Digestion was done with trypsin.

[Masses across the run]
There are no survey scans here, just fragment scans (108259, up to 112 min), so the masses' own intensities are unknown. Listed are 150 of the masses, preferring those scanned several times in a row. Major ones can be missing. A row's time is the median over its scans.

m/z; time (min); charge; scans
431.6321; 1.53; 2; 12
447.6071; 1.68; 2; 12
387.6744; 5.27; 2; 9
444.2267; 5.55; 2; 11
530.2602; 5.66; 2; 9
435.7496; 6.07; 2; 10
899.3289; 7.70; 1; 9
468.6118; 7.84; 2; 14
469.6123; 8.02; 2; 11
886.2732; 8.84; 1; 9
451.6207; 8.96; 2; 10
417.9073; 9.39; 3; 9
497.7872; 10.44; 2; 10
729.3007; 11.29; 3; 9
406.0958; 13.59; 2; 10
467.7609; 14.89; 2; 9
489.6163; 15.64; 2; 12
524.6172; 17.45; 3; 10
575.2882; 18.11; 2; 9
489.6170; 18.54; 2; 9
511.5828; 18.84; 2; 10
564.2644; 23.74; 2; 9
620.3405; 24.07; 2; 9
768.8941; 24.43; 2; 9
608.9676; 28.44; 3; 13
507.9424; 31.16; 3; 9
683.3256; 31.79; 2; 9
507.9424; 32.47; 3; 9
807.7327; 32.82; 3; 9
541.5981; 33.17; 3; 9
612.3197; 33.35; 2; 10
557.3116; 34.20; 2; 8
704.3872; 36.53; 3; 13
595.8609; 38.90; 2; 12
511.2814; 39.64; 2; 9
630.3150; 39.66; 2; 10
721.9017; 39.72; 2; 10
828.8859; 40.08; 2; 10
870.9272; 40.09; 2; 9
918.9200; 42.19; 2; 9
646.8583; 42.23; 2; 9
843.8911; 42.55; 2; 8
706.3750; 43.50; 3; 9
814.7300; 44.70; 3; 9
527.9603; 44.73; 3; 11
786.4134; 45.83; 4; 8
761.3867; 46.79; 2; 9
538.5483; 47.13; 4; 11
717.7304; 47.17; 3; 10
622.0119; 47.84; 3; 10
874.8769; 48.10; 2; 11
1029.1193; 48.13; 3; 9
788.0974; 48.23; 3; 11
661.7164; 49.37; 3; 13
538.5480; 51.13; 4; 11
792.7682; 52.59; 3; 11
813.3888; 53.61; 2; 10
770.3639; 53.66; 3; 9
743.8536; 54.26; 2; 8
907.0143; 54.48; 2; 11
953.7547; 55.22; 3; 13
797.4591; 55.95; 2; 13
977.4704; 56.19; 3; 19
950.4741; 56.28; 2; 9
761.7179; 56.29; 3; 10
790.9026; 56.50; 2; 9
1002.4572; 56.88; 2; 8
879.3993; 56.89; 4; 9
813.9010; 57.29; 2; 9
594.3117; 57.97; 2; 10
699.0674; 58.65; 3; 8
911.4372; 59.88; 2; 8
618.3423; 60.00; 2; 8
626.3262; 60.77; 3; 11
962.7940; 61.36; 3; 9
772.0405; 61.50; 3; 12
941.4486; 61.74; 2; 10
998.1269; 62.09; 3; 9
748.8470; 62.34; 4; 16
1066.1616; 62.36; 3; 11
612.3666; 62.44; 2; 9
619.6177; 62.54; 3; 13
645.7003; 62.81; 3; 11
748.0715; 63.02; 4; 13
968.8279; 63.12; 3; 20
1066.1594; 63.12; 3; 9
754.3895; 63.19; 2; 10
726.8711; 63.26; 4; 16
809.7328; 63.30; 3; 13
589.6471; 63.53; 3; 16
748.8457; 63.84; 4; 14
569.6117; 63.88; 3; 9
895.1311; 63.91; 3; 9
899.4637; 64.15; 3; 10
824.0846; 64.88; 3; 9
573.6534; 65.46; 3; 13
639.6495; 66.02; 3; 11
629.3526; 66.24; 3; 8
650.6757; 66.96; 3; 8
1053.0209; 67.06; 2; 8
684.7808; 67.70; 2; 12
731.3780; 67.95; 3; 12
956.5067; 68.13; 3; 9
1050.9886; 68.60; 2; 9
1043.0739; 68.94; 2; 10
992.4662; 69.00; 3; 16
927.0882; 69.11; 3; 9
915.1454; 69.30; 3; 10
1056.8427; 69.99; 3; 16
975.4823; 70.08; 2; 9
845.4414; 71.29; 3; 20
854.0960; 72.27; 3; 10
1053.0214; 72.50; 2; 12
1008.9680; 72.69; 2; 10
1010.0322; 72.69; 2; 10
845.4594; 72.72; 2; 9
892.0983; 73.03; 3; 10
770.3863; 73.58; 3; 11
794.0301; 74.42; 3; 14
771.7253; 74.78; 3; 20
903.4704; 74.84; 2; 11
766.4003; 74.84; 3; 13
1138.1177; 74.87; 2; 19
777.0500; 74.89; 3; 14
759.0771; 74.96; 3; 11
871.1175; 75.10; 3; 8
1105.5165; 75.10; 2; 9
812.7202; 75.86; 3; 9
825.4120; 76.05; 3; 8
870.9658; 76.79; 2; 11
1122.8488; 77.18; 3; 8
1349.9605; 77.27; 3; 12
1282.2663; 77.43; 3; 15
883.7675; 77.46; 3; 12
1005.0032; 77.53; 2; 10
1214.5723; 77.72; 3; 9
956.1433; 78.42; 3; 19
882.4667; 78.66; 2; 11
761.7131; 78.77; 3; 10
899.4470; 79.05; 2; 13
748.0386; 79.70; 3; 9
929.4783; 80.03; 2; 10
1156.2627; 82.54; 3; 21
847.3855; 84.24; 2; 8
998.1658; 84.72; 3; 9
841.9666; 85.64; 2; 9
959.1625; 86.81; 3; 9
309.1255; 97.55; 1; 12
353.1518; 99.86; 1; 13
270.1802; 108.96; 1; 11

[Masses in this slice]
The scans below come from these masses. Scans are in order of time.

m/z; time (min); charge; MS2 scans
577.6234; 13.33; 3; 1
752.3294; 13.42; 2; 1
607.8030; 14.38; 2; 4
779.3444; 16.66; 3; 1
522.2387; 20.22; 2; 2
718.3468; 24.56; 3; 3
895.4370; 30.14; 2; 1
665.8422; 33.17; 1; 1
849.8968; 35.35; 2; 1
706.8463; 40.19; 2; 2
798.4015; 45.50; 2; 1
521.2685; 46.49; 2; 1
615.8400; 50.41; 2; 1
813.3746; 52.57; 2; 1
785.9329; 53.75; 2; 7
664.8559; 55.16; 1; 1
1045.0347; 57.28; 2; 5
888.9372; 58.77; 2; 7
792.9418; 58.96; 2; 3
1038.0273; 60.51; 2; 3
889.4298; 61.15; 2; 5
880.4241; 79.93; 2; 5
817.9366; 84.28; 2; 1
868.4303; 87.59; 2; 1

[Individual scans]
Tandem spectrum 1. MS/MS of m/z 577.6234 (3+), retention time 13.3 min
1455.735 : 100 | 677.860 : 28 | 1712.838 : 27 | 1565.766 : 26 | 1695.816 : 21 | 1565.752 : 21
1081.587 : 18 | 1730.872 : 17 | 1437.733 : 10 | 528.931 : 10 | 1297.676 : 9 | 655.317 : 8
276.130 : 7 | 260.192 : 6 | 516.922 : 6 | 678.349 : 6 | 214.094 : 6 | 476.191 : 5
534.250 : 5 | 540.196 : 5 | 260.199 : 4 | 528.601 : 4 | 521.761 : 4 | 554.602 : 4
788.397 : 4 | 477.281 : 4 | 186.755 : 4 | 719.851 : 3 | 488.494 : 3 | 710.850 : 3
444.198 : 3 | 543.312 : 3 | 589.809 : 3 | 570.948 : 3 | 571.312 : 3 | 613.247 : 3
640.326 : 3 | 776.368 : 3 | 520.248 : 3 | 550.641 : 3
Candidate peptides:
1. FQTGTDEHGQKIELK [40%]
Interpreted peaks: 1455.735 y13; 677.860 y12++; 1565.766 y14-H2O; 1081.587 y9; 1730.872 precursor; 1437.733 y13-H2O; 1297.676 y11; 276.130 b2; 260.199 y2; 528.601 y14+++; 719.851 y13-NH3++; 589.809 y10-H2O++; 640.326 y11-H2O++

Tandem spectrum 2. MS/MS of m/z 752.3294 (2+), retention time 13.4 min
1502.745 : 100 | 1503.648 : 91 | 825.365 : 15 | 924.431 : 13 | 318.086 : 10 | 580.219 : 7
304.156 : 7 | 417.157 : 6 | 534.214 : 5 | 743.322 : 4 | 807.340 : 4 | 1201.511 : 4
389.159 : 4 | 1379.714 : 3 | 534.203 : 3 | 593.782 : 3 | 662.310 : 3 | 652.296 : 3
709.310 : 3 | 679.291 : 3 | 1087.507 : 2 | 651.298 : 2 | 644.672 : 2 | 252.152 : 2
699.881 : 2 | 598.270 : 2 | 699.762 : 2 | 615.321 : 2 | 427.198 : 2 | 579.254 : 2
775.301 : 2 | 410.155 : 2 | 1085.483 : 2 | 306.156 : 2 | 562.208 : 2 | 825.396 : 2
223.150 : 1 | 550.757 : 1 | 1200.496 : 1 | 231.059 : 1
Candidate peptides:
1. SDDVYVYKDDER [99%]
Interpreted peaks: 1503.648 precursor; 825.365 y6; 924.431 y7; 318.086 b3; 580.219 b5; 304.156 y2; 417.157 b4; 534.214 y4; 743.322 precursor-H2O++; 807.340 y6-H2O; 593.782 y9++; 662.310 y5; 679.291 b6; 1087.507 y8; 651.298 y10++; 1085.483 b9; 562.208 b5-H2O; 1200.496 b10

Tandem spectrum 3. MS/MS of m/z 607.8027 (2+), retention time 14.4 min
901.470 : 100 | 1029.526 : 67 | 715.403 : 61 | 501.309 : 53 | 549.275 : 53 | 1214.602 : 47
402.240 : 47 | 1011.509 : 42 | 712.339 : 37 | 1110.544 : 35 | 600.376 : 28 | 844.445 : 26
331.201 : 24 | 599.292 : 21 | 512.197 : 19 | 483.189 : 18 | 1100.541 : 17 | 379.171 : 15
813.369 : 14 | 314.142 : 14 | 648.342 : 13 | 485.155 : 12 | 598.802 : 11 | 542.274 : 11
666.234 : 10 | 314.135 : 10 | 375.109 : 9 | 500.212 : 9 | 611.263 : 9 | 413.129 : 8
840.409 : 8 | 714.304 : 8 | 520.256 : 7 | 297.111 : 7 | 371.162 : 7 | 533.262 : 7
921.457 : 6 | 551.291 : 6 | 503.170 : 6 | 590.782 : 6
Candidate peptides:
1. NAQGEDVVAGVR [99%]
Interpreted peaks: 901.470 y9; 1029.526 y10; 715.403 y7; 501.309 y5; 1214.602 precursor; 402.240 y4; 1011.509 y10-H2O; 600.376 y6; 844.445 y8; 331.201 y3; 599.292 precursor-NH3++; 483.189 b5-NH3; 1100.541 y11; 813.369 b8; 314.142 b3; 598.802 precursor-H2O++; 542.274 y11-NH3++; 500.212 b5; 714.304 b7; 297.111 b3-NH3; 371.162 b4

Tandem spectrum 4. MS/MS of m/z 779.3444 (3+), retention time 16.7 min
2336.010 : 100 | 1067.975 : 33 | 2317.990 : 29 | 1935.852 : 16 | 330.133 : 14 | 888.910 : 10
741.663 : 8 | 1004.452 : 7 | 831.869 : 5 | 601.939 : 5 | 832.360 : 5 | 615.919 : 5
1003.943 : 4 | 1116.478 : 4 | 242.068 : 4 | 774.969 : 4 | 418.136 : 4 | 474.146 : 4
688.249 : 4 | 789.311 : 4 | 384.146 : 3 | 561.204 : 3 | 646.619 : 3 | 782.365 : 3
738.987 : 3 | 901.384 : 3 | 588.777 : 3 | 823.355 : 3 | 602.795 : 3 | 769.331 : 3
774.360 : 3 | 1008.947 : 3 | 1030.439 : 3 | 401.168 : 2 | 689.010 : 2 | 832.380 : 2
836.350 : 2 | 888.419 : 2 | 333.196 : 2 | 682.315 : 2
Candidate peptides:
1. NSGAAC[Carbamidomethyl]LDANGEAKDENGNAVMK [90%]
Interpreted peaks: 2336.010 precursor; 1067.975 y21++; 1935.852 y18; 330.133 b4; 1004.452 y19++ 13C; 831.869 y16++; 1003.943 y19++; 789.311 b8; 384.146 b5-NH3; 561.204 b6; 588.777 y11++; 823.355 y16-NH3++; 774.360 y15++; 1030.439 y20-H2O++; 401.168 b5; 888.419 y17++

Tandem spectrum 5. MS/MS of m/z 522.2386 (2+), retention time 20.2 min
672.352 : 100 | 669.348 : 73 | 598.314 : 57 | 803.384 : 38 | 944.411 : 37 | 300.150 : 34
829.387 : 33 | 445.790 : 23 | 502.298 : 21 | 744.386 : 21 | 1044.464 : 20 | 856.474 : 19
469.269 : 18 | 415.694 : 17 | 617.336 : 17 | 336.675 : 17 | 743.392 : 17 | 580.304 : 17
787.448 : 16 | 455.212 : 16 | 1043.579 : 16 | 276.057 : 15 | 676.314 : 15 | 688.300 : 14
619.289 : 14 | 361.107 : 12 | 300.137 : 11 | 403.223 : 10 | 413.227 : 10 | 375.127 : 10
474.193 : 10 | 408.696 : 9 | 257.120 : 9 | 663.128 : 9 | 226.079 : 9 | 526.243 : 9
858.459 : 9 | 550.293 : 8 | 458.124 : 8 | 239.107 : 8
Candidate peptides:
1. VDC[Carbamidomethyl]AELVHT [99%]
Interpreted peaks: 669.348 y6; 598.314 y5; 944.411 y8; 829.387 y7; 469.269 y4; 580.304 y5-H2O; 688.300 b6; 375.127 b3; 474.193 int. C[Carbamidomethyl]AEL; 257.120 y2; 239.107 y2-H2O

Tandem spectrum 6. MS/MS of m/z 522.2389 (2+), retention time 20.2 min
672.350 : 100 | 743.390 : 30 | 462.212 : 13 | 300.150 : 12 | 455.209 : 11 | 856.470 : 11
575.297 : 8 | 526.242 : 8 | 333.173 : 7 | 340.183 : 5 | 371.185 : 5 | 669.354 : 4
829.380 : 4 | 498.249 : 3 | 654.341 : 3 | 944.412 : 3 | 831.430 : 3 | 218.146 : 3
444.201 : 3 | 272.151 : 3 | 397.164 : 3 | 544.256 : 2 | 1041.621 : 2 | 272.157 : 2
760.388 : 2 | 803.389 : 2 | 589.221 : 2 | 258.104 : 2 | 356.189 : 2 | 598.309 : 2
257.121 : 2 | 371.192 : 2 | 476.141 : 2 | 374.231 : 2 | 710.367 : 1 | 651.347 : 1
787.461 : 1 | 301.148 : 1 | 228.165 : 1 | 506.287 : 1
Same precursor as scan 5 and at about the same time. Recurring here: that scan's y2, y5, y6, y7 and y8.
Candidate peptides:
1. VDC[Carbamidomethyl]AELVHT [90%]
Interpreted peaks: 669.354 y6; 829.380 y7; 944.412 y8; 356.189 y3; 598.309 y5; 257.121 y2; 651.347 y6-H2O

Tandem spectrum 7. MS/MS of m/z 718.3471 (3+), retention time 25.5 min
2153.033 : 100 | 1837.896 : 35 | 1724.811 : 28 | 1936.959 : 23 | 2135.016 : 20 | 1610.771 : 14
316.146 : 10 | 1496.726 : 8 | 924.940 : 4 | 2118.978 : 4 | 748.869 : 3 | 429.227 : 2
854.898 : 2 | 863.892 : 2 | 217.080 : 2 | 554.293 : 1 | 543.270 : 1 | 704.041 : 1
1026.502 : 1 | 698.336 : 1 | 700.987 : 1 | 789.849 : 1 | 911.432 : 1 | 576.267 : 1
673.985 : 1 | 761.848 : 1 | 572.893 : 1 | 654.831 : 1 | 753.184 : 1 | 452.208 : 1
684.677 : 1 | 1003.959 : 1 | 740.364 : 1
Candidate peptides: no reliable match

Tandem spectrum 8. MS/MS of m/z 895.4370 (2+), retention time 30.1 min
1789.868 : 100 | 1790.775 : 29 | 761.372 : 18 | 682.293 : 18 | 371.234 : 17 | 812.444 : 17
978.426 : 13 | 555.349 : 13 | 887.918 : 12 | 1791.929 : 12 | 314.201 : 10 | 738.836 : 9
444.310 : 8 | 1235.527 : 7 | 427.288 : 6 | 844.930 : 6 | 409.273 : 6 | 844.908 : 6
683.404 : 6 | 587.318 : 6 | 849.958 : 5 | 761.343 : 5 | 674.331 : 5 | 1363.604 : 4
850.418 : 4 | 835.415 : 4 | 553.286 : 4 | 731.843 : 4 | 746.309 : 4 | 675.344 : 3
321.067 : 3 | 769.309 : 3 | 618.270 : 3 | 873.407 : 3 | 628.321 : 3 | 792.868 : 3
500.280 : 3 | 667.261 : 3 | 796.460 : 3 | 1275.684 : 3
Candidate peptides:
1. SLIIQQQ[Deamidated]GC[Carbamidomethyl]SSSEPVR [98%]
Interpreted peaks: 1789.868 precursor; 761.372 y7; 682.293 y12++; 371.234 y3; 812.444 b7; 978.426 y9; 555.349 b5; 314.201 b3; 738.836 y13++; 1235.527 y11; 427.288 b4; 409.273 b4-H2O; 683.404 b6; 587.318 y5; 674.331 y6; 1363.604 y12; 618.270 y11++; 500.280 y4

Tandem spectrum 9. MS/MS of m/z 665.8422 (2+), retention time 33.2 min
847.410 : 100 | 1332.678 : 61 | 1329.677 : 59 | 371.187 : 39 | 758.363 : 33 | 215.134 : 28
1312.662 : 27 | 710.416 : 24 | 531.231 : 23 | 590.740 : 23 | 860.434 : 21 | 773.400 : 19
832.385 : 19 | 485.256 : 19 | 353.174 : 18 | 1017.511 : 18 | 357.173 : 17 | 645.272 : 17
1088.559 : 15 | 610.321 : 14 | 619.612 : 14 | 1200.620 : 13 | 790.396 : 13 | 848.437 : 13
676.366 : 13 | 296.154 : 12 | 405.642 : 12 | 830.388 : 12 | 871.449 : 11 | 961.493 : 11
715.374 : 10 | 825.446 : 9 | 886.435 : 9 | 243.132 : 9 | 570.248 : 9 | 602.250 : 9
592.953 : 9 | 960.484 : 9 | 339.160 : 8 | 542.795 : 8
Candidate peptides:
1. ELAGIGDTKENLA [90%]
Interpreted peaks: 847.410 y8; 371.187 b4; 215.134 a2; 353.174 b4-H2O; 1017.511 y10; 357.173 int. ENL; 1088.559 y11; 790.396 y7; 296.154 b3-H2O; 830.388 y8-NH3; 243.132 b2; 960.484 y9

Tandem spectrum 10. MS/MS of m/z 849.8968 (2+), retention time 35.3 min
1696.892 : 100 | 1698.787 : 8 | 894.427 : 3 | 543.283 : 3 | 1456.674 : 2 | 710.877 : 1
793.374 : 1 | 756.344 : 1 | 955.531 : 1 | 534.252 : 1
Candidate peptides:
1. EIYGADGVTYSPAAER [90%]
Interpreted peaks: 1698.787 precursor; 894.427 y8; 543.283 y5; 1456.674 y14; 793.374 y7; 534.252 b5

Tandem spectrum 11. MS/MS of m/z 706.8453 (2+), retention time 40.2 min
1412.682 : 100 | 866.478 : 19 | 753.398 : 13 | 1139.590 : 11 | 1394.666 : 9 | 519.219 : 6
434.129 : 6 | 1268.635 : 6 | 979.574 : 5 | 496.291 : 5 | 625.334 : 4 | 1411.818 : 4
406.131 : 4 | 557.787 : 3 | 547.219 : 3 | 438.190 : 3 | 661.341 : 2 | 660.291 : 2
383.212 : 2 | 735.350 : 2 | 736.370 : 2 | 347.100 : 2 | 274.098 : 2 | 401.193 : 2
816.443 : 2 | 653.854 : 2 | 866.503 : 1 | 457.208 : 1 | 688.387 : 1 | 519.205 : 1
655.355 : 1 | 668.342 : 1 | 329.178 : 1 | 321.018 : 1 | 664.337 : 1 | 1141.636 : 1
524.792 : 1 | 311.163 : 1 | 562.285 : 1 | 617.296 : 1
Candidate peptides:
1. SGEC[Carbamidomethyl]ILQELAHR [99%]
Interpreted peaks: 1412.682 precursor; 866.478 y7; 753.398 y6; 1139.590 y9; 519.219 a5; 434.129 b4; 1268.635 y10; 979.574 y8; 496.291 y4; 625.334 y5; 547.219 b5; 660.291 b6; 383.212 y3; 736.370 y6-NH3; 347.100 int. GEC[Carbamidomethyl]; 274.098 b3

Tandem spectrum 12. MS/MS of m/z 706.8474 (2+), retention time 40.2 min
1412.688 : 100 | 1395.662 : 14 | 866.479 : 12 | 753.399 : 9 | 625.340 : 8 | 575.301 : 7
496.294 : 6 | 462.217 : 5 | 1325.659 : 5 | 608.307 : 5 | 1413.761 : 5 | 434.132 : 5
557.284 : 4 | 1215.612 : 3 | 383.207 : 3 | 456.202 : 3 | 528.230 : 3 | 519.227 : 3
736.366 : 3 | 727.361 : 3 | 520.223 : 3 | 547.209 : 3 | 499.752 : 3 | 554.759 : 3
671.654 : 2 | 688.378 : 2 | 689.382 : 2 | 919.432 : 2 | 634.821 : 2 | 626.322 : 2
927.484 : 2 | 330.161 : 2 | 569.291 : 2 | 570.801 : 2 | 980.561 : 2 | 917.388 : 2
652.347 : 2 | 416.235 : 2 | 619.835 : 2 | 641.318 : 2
The same precursor as scan 11 and at about the same time. Shared peaks include that scan's b4, b5, y3, y4, y5, y6 and y7.
Candidate peptides:
1. SGEC[Carbamidomethyl]ILQELAHR [99%]
Interpreted peaks: 1412.688 precursor; 866.479 y7; 753.399 y6; 625.340 y5; 496.294 y4; 1325.659 y11; 608.307 y5-NH3; 434.132 b4; 383.207 y3; 736.366 y6-NH3; 547.209 b5; 634.821 y10++; 917.388 b8

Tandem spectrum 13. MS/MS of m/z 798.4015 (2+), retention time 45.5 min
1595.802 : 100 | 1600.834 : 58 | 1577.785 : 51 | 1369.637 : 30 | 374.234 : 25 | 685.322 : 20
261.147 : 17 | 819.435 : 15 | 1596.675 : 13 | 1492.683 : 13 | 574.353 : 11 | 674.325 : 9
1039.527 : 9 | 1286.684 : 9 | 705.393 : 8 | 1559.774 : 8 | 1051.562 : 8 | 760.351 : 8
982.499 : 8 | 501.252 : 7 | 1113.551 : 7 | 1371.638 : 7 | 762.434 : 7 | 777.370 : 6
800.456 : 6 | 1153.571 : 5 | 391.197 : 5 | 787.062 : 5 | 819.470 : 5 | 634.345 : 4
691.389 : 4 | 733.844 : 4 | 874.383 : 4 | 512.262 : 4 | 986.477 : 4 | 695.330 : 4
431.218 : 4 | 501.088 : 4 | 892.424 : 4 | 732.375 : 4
Candidate peptides:
1. LLTDNGYNMTVINK [99%]
Interpreted peaks: 1595.802 precursor; 1369.637 y12; 374.234 y3; 685.322 y12++; 819.435 y7; 574.353 y5; 1039.527 y9; 705.393 y6; 760.351 b7-NH3; 982.499 y8; 777.370 b7; 1153.571 y10; 874.383 b8-NH3

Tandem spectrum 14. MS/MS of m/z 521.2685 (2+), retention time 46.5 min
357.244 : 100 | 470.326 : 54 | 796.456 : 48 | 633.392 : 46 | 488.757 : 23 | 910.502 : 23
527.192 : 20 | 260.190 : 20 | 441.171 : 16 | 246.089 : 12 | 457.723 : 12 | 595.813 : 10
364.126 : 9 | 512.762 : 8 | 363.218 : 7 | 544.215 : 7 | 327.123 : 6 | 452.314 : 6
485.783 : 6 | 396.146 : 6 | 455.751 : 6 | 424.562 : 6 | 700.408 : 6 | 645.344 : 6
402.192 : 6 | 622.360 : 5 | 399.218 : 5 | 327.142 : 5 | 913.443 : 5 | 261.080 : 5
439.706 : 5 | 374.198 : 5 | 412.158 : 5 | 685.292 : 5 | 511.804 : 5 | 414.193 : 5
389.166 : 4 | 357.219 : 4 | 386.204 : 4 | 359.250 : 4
Candidate peptides:
1. MNYYLPLK [99%]
Interpreted peaks: 357.244 y3; 470.326 y4; 796.456 y6; 633.392 y5; 910.502 y7; 260.190 y2; 441.171 int. NYY; 246.089 b2; 512.762 precursor-NH3++; 455.751 y7++; 685.292 b5

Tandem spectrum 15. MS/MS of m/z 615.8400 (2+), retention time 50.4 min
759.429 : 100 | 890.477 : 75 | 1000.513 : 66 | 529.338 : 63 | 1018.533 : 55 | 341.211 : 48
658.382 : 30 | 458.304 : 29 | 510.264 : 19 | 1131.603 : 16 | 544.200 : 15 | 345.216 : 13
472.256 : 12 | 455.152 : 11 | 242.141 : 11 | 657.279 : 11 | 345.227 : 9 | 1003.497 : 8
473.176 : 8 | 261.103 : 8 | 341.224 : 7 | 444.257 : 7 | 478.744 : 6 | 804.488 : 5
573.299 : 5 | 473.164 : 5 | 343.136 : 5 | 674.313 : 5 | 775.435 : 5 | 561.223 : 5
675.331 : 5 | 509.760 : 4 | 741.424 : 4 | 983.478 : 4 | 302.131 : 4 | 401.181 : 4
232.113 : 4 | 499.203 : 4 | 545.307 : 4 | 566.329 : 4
Candidate peptides:
1. VIQMTEAILGR [99%]
Interpreted peaks: 759.429 y7; 890.477 y8; 1000.513 y9-H2O; 529.338 y5; 1018.533 y9; 658.382 y6; 458.304 y4; 1131.603 y10; 472.256 b4; 345.227 y3; 341.224 b3; 444.257 a4; 573.299 b5; 509.760 y9++; 741.424 y7-H2O; 302.131 int. TEA; 545.307 a5

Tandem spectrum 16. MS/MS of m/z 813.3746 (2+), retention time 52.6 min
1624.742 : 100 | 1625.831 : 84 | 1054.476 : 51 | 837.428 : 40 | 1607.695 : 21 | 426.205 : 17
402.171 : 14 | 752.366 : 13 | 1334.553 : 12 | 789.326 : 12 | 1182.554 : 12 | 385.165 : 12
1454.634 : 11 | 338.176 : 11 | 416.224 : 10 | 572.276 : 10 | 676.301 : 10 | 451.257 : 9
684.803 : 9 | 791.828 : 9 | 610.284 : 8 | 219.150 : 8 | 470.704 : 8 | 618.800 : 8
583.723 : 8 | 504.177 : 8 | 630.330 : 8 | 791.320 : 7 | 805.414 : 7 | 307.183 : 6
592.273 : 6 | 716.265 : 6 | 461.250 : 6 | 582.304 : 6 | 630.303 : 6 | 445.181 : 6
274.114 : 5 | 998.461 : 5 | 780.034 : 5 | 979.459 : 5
Candidate peptides:
1. GLSWQGC[Carbamidomethyl]PGTMIYR [90%]
Interpreted peaks: 1054.476 y9; 837.428 y7; 426.205 b4-H2O; 402.171 int. SWQ; 789.326 b7; 1182.554 y10; 338.176 y2; 572.276 b5; 676.301 y11-NH3++; 451.257 y3; 684.803 y11++; 582.304 y4; 979.459 y8-H2O

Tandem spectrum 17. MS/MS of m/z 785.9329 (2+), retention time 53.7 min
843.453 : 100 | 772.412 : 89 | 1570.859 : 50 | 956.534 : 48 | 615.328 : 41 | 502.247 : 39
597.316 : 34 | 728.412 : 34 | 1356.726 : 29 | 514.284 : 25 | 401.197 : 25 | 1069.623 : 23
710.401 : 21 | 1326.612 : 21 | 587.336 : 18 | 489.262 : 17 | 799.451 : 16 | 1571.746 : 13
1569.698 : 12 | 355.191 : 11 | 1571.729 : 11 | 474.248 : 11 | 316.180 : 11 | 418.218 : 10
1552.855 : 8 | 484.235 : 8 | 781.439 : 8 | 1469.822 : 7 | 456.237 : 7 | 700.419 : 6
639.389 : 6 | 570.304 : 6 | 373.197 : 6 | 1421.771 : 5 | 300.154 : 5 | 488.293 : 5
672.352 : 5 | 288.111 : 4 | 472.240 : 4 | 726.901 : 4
Candidate peptides:
1. TLTGELIAPSVAVGDK [90%]
Interpreted peaks: 843.453 y9; 772.412 y8; 1570.859 precursor; 956.534 y10; 615.328 b6; 502.247 b5; 597.316 b6-H2O; 728.412 b7; 1356.726 y14; 401.197 y4-NH3; 1069.623 y11; 710.401 b7-H2O; 587.336 a6; 489.262 y5; 799.451 b8; 355.191 b4-H2O; 316.180 b3; 484.235 b5-H2O; 781.439 b8-H2O; 1469.822 y15; 700.419 a7; 300.154 int. GEL; 472.240 y5-NH3; 726.901 y15-NH3++

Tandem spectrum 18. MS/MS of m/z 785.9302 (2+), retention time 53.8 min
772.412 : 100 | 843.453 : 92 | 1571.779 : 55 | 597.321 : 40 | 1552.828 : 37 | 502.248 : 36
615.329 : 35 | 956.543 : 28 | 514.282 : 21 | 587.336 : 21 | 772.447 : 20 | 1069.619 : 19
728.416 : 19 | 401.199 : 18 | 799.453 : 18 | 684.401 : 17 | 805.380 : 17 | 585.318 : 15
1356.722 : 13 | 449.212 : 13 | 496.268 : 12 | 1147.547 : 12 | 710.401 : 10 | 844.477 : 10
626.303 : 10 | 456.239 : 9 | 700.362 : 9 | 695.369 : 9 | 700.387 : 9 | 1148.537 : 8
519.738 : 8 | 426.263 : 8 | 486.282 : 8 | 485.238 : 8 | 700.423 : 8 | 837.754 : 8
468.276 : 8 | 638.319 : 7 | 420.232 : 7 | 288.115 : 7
The same precursor as scan 17 and at about the same time. Shared peaks include scan 17's b6, b7, b8, y8, y9, y10, y11 and y14.
Candidate peptides:
1. TLTGELIAPSVAVGDK [90%]
Interpreted peaks: 772.412 y8; 843.453 y9; 597.321 b6-H2O; 502.248 b5; 615.329 b6; 956.543 y10; 587.336 a6; 1069.619 y11; 728.416 b7; 401.199 y4-NH3; 799.453 b8; 1356.722 y14; 710.401 b7-H2O; 700.423 a7; 288.115 int. TGE

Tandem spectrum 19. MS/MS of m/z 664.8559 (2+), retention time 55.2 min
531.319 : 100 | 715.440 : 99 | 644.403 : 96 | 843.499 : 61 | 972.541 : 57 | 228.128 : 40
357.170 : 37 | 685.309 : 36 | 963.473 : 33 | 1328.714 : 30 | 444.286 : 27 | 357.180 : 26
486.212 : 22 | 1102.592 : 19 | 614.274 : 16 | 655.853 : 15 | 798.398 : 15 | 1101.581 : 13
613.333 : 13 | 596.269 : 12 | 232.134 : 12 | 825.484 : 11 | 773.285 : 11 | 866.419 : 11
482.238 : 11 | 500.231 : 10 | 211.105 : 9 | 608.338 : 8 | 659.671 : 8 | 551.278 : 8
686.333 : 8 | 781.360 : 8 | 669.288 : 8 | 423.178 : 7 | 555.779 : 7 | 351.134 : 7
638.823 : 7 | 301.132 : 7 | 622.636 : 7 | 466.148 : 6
Candidate peptides:
1. NLEEQAISLVGR [99%]
Interpreted peaks: 531.319 y5; 715.440 y7; 644.403 y6; 843.499 y8; 972.541 y9; 357.170 b3; 685.309 b6; 1328.714 precursor; 444.286 y4; 486.212 b4; 614.274 b5; 655.853 precursor-H2O++; 798.398 b7; 1101.581 y10; 596.269 b5-H2O; 825.484 y8-H2O; 500.231 int. LEEQ; 211.105 b2-NH3; 781.360 b7-NH3

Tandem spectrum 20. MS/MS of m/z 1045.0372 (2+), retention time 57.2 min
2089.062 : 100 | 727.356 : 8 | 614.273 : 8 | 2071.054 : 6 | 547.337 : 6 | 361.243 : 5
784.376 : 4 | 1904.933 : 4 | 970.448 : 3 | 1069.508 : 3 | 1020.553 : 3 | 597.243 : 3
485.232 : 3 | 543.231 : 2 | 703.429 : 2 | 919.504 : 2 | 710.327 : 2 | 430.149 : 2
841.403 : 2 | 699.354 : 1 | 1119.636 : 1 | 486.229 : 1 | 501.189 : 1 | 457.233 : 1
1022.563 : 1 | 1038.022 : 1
Candidate peptides: unidentified

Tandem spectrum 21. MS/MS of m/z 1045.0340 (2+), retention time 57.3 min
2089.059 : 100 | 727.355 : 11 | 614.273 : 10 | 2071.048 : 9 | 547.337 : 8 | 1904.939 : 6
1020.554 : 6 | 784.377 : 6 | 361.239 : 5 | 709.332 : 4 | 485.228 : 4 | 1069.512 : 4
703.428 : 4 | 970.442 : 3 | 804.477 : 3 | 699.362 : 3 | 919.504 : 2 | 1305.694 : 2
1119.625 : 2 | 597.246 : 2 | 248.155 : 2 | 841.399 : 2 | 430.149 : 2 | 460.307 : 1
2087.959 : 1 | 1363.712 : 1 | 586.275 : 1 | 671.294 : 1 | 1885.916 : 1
Candidate peptides: no reliable match

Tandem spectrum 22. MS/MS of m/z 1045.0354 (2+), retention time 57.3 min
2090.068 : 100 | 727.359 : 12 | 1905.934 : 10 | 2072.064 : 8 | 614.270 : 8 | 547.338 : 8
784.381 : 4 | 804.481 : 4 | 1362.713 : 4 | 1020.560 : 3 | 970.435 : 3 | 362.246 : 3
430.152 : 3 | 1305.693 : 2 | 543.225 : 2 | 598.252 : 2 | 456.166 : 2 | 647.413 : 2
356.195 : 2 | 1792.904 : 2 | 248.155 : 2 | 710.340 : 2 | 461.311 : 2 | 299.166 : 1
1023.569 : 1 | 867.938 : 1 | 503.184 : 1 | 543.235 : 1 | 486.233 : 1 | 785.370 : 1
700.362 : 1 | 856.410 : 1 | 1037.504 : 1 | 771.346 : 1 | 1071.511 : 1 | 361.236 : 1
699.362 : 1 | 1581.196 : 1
Candidate peptides:
1. ALNGED[Methyl]LGGEVTDTGVSVLTK [25%]
2. ALNGE[Methyl]DLGGEVTDTGVSVLTK [15%]
Interpreted peaks (best match): 727.359 b7; 614.270 b6; 547.338 y5; 784.381 b8; 804.481 y8; 1362.713 y14; 1020.560 y10; 970.435 b10; 430.152 int. NGED[Methyl]; 1305.693 y13; 356.195 b4; 710.340 b7-NH3; 299.166 b3; 699.362 a7

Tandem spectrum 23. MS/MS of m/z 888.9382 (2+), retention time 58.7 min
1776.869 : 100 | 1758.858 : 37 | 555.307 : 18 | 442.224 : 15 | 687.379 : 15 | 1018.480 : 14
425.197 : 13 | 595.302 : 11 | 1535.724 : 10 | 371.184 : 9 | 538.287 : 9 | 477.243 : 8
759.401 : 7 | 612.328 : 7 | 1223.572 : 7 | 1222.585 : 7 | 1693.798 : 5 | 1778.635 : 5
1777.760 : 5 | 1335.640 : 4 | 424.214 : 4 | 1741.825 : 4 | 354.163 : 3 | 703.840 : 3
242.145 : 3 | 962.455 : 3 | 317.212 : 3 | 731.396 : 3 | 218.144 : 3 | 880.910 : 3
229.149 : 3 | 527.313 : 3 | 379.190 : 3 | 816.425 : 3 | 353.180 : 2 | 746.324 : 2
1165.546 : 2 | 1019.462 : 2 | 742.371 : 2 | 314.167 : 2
Candidate peptides:
1. QLEALGFGNC[Carbamidomethyl]PIC[Carbamidomethyl]VAK [98%]
Interpreted peaks: 1776.869 precursor; 555.307 b5; 442.224 b4; 687.379 y6; 1018.480 y9; 425.197 b4-NH3; 595.302 b6-NH3; 1535.724 y14; 371.184 b3; 538.287 b5-NH3; 477.243 y4; 759.401 b7; 612.328 b6; 1335.640 y12; 424.214 b4-H2O; 354.163 b3-NH3; 703.840 y13++; 242.145 b2; 317.212 y3; 731.396 a7; 218.144 y2; 527.313 a5; 816.425 b8; 353.180 b3-H2O; 1165.546 y10; 742.371 b7-NH3; 314.167 int. LEA

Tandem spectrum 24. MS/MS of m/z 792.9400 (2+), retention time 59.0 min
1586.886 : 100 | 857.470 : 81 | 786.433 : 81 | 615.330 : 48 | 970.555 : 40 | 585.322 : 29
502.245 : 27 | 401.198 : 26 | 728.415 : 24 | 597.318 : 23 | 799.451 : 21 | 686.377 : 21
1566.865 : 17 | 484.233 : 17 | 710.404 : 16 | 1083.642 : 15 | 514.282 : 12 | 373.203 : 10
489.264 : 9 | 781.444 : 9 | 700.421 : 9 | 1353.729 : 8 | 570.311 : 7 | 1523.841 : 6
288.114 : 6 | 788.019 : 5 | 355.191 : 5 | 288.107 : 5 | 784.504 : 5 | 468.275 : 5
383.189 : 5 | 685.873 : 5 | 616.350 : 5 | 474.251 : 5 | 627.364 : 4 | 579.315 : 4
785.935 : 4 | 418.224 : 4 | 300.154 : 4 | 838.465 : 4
Candidate peptides: no peptide assigned

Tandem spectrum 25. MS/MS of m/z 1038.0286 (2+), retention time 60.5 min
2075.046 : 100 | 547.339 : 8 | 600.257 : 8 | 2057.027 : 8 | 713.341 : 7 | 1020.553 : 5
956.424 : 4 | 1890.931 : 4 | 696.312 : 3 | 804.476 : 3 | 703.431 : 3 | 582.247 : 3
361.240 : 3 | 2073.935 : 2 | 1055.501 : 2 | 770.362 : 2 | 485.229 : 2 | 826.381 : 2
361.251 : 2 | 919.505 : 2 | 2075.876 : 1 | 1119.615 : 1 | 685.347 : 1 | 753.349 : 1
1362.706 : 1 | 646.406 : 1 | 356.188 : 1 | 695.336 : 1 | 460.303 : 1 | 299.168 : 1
Candidate peptides:
1. ALNGEDLGGEVTDTGVSVLTK [99%]
Interpreted peaks: 2075.046 precursor; 547.339 y5; 600.257 b6; 713.341 b7; 1020.553 y10; 956.424 b10; 1890.931 y19; 696.312 b7-NH3; 804.476 y8; 703.431 y7; 582.247 b6-H2O; 361.240 y3; 1055.501 b11; 770.362 b8; 485.229 b5; 919.505 y9; 1119.615 y11; 685.347 a7; 753.349 b8-NH3; 1362.706 y14; 646.406 y6; 356.188 b4; 695.336 b7-H2O; 460.303 y4; 299.168 b3

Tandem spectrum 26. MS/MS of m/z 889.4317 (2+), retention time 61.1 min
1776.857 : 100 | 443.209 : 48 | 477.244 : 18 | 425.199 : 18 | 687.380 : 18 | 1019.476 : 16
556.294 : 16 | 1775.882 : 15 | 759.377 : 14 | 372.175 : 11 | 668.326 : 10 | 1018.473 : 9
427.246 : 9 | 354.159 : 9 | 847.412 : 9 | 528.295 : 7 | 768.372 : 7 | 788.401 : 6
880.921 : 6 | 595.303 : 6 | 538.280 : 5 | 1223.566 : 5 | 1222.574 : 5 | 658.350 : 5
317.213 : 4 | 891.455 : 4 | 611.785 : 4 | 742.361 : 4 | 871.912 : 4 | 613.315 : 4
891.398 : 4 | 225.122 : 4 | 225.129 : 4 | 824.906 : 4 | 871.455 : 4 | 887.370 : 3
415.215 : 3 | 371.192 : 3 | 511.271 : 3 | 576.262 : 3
Compared with scan 23, this peptide measures about 0.99 Da heavier. Shared peaks include that scan's y3, y4, y6 and y9. Shifted by that mass: scan 23's b3 to 372.175, b4 to 443.209, b5 to 556.294, b6 to 613.315.
Candidate peptides:
1. Q[Deamidated]LEALGFGNC[Carbamidomethyl]PIC[Carbamidomethyl]VAK [99%]
Interpreted peaks: 443.209 b4; 477.244 y4; 425.199 b4-H2O; 687.380 y6; 556.294 b5; 372.175 b3; 668.326 y12++; 1018.473 y9; 354.159 b3-H2O; 847.412 y7; 528.295 a5; 768.372 y14++; 880.921 precursor-NH3++; 595.303 b6-H2O; 538.280 b5-H2O; 1222.574 y11; 317.213 y3; 611.785 y11++; 613.315 b6; 225.122 b2-H2O; 824.906 y15++; 415.215 a4; 371.192 int. EALG

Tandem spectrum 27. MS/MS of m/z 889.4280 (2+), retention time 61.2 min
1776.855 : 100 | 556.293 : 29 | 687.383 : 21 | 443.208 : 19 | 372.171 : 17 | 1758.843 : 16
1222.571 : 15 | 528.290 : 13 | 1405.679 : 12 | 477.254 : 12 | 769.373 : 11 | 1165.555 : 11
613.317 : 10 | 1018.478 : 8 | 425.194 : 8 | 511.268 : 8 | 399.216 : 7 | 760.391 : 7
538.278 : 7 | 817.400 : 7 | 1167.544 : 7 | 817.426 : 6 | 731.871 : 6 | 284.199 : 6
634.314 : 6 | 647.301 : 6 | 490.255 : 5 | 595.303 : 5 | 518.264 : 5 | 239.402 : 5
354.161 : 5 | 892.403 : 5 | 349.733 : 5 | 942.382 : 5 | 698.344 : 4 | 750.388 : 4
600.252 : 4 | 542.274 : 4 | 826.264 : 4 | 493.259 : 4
Same precursor as scan 26 and at about the same time. Recurring here: scan 26's b3, b4, b5, b6, y4, y6, y9 and y11.
Candidate peptides:
1. Q[Deamidated]LEALGFGNC[Carbamidomethyl]PIC[Carbamidomethyl]VAK [99%]
Interpreted peaks: 556.293 b5; 687.383 y6; 443.208 b4; 372.171 b3; 1222.571 y11; 477.254 y4; 1165.555 y10; 613.317 b6; 1018.478 y9; 760.391 b7; 538.278 b5-H2O; 817.400 b8; 595.303 b6-H2O; 354.161 b3-H2O

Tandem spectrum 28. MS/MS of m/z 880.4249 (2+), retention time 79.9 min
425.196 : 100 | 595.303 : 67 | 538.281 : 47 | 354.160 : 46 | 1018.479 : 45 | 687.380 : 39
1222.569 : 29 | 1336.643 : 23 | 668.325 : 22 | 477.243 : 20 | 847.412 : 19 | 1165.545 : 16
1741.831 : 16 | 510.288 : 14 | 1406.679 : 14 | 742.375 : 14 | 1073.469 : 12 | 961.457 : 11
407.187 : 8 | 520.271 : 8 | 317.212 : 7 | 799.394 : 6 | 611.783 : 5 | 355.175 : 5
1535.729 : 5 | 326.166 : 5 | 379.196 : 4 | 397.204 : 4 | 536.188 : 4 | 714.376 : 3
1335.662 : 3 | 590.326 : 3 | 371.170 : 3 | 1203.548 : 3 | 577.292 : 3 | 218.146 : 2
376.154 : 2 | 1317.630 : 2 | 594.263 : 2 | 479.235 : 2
Against scan 23, the neutral mass is about 17.03 Da lighter. The peaks in common include that scan's y2, y3, y4, y6, y9, y10, y12 and y14. Shifted by that mass: scan 23's b3 to 354.160, b4 to 425.196, b5 to 538.281, b6 to 595.303, b7 to 742.375.
Candidate peptides:
1. [Gln->pyro-Glu]-QLEALGFGNC[Carbamidomethyl]PIC[Carbamidomethyl]VAK [99%]
Interpreted peaks: 425.196 b4; 595.303 b6; 538.281 b5; 354.160 b3; 1018.479 y9; 687.380 y6; 1222.569 y11; 668.325 y12++; 477.243 y4; 847.412 y7; 1165.545 y10; 510.288 a5; 1406.679 y13; 742.375 b7; 1073.469 b10; 961.457 y8; 407.187 b4-H2O; 520.271 b5-H2O; 317.212 y3; 799.394 b8; 611.783 y11++; 1535.729 y14; 326.166 a3; 397.204 a4; 714.376 a7; 1335.662 y12; 590.326 y5; 371.170 int. C[Carbamidomethyl]PI; 577.292 b6-H2O; 218.146 y2

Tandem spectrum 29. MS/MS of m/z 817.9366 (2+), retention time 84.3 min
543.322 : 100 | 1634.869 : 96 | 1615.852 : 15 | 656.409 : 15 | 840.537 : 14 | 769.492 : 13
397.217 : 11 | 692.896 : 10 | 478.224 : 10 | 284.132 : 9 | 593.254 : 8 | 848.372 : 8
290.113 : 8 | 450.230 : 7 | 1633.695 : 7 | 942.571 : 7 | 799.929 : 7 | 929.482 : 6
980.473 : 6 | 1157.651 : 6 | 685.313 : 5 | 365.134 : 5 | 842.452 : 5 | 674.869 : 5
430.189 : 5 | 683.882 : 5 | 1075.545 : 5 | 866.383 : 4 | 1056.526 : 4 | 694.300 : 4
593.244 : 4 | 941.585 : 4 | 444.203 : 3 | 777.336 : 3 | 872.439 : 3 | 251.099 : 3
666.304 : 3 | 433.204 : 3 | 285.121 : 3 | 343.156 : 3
Candidate peptides:
1. YSGGLDTTALIPWLK [75%]
2. YSGGLDTTAIIPWLK [25%]
Interpreted peaks (best match): 543.322 y4; 1634.869 precursor; 656.409 y5; 840.537 y7; 769.492 y6; 692.896 y13++; 478.224 b5; 593.254 b6; 848.372 b9-H2O; 290.113 b3-H2O; 450.230 a5; 1157.651 y10; 683.882 y13-H2O++; 866.383 b9; 694.300 b7; 941.585 y8; 777.336 b8-H2O; 251.099 b2; 666.304 a7

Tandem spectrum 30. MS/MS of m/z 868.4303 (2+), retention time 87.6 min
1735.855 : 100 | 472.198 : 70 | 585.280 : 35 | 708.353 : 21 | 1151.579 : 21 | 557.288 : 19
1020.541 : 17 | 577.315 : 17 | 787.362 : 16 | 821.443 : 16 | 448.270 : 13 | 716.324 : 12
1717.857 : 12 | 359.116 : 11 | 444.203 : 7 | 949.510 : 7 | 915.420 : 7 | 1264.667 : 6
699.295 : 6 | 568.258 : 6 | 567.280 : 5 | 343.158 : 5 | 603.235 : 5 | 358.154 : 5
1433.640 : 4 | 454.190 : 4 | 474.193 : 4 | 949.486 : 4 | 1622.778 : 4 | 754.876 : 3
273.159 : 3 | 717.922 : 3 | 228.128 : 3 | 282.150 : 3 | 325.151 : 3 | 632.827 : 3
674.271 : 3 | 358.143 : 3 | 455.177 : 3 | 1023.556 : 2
Candidate peptides:
1. INDEIMAQIM[Oxidation]EAITK [99%]
Interpreted peaks: 1735.855 precursor; 472.198 b4; 585.280 b5; 708.353 y6; 1151.579 y10; 557.288 a5; 1020.541 y9; 787.362 b7; 821.443 y7; 716.324 b6; 359.116 int. NDE; 949.510 y8; 915.420 b8; 1264.667 y11; 699.295 b6-NH3; 568.258 b5-NH3; 567.280 b5-H2O; 343.158 b3; 454.190 b4-H2O; 1622.778 y14; 754.876 y13++; 325.151 b3-H2O; 632.827 y11++; 455.177 b4-NH3

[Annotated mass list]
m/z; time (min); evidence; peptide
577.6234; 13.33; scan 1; FQTGTDEHGQKIELK (only a guess)
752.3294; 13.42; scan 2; SDDVYVYKDDER
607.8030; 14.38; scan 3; NAQGEDVVAGVR
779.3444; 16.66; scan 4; NSGAAC[Carbamidomethyl]LDANGEAKDENGNAVMK
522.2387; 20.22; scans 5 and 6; VDC[Carbamidomethyl]AELVHT
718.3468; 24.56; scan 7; unlabelled
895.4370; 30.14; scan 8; SLIIQQQ[Deamidated]GC[Carbamidomethyl]SSSEPVR
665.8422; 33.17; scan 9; ELAGIGDTKENLA
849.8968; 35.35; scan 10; EIYGADGVTYSPAAER
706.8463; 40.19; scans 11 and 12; SGEC[Carbamidomethyl]ILQELAHR
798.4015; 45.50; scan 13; LLTDNGYNMTVINK
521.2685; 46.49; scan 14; MNYYLPLK
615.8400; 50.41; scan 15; VIQMTEAILGR
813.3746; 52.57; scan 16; GLSWQGC[Carbamidomethyl]PGTMIYR
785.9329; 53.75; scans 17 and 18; TLTGELIAPSVAVGDK
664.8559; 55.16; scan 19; NLEEQAISLVGR
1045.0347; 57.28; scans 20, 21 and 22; ALNGED[Methyl]LGGEVTDTGVSVLTK (only a guess)
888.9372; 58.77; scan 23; QLEALGFGNC[Carbamidomethyl]PIC[Carbamidomethyl]VAK
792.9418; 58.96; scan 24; unlabelled
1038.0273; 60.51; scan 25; ALNGEDLGGEVTDTGVSVLTK
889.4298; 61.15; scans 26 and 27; Q[Deamidated]LEALGFGNC[Carbamidomethyl]PIC[Carbamidomethyl]VAK
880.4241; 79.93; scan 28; [Gln->pyro-Glu]-QLEALGFGNC[Carbamidomethyl]PIC[Carbamidomethyl]VAK
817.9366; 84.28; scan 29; YSGGLDTTALIPWLK (I or L uncertain)
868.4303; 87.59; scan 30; INDEIMAQIM[Oxidation]EAITK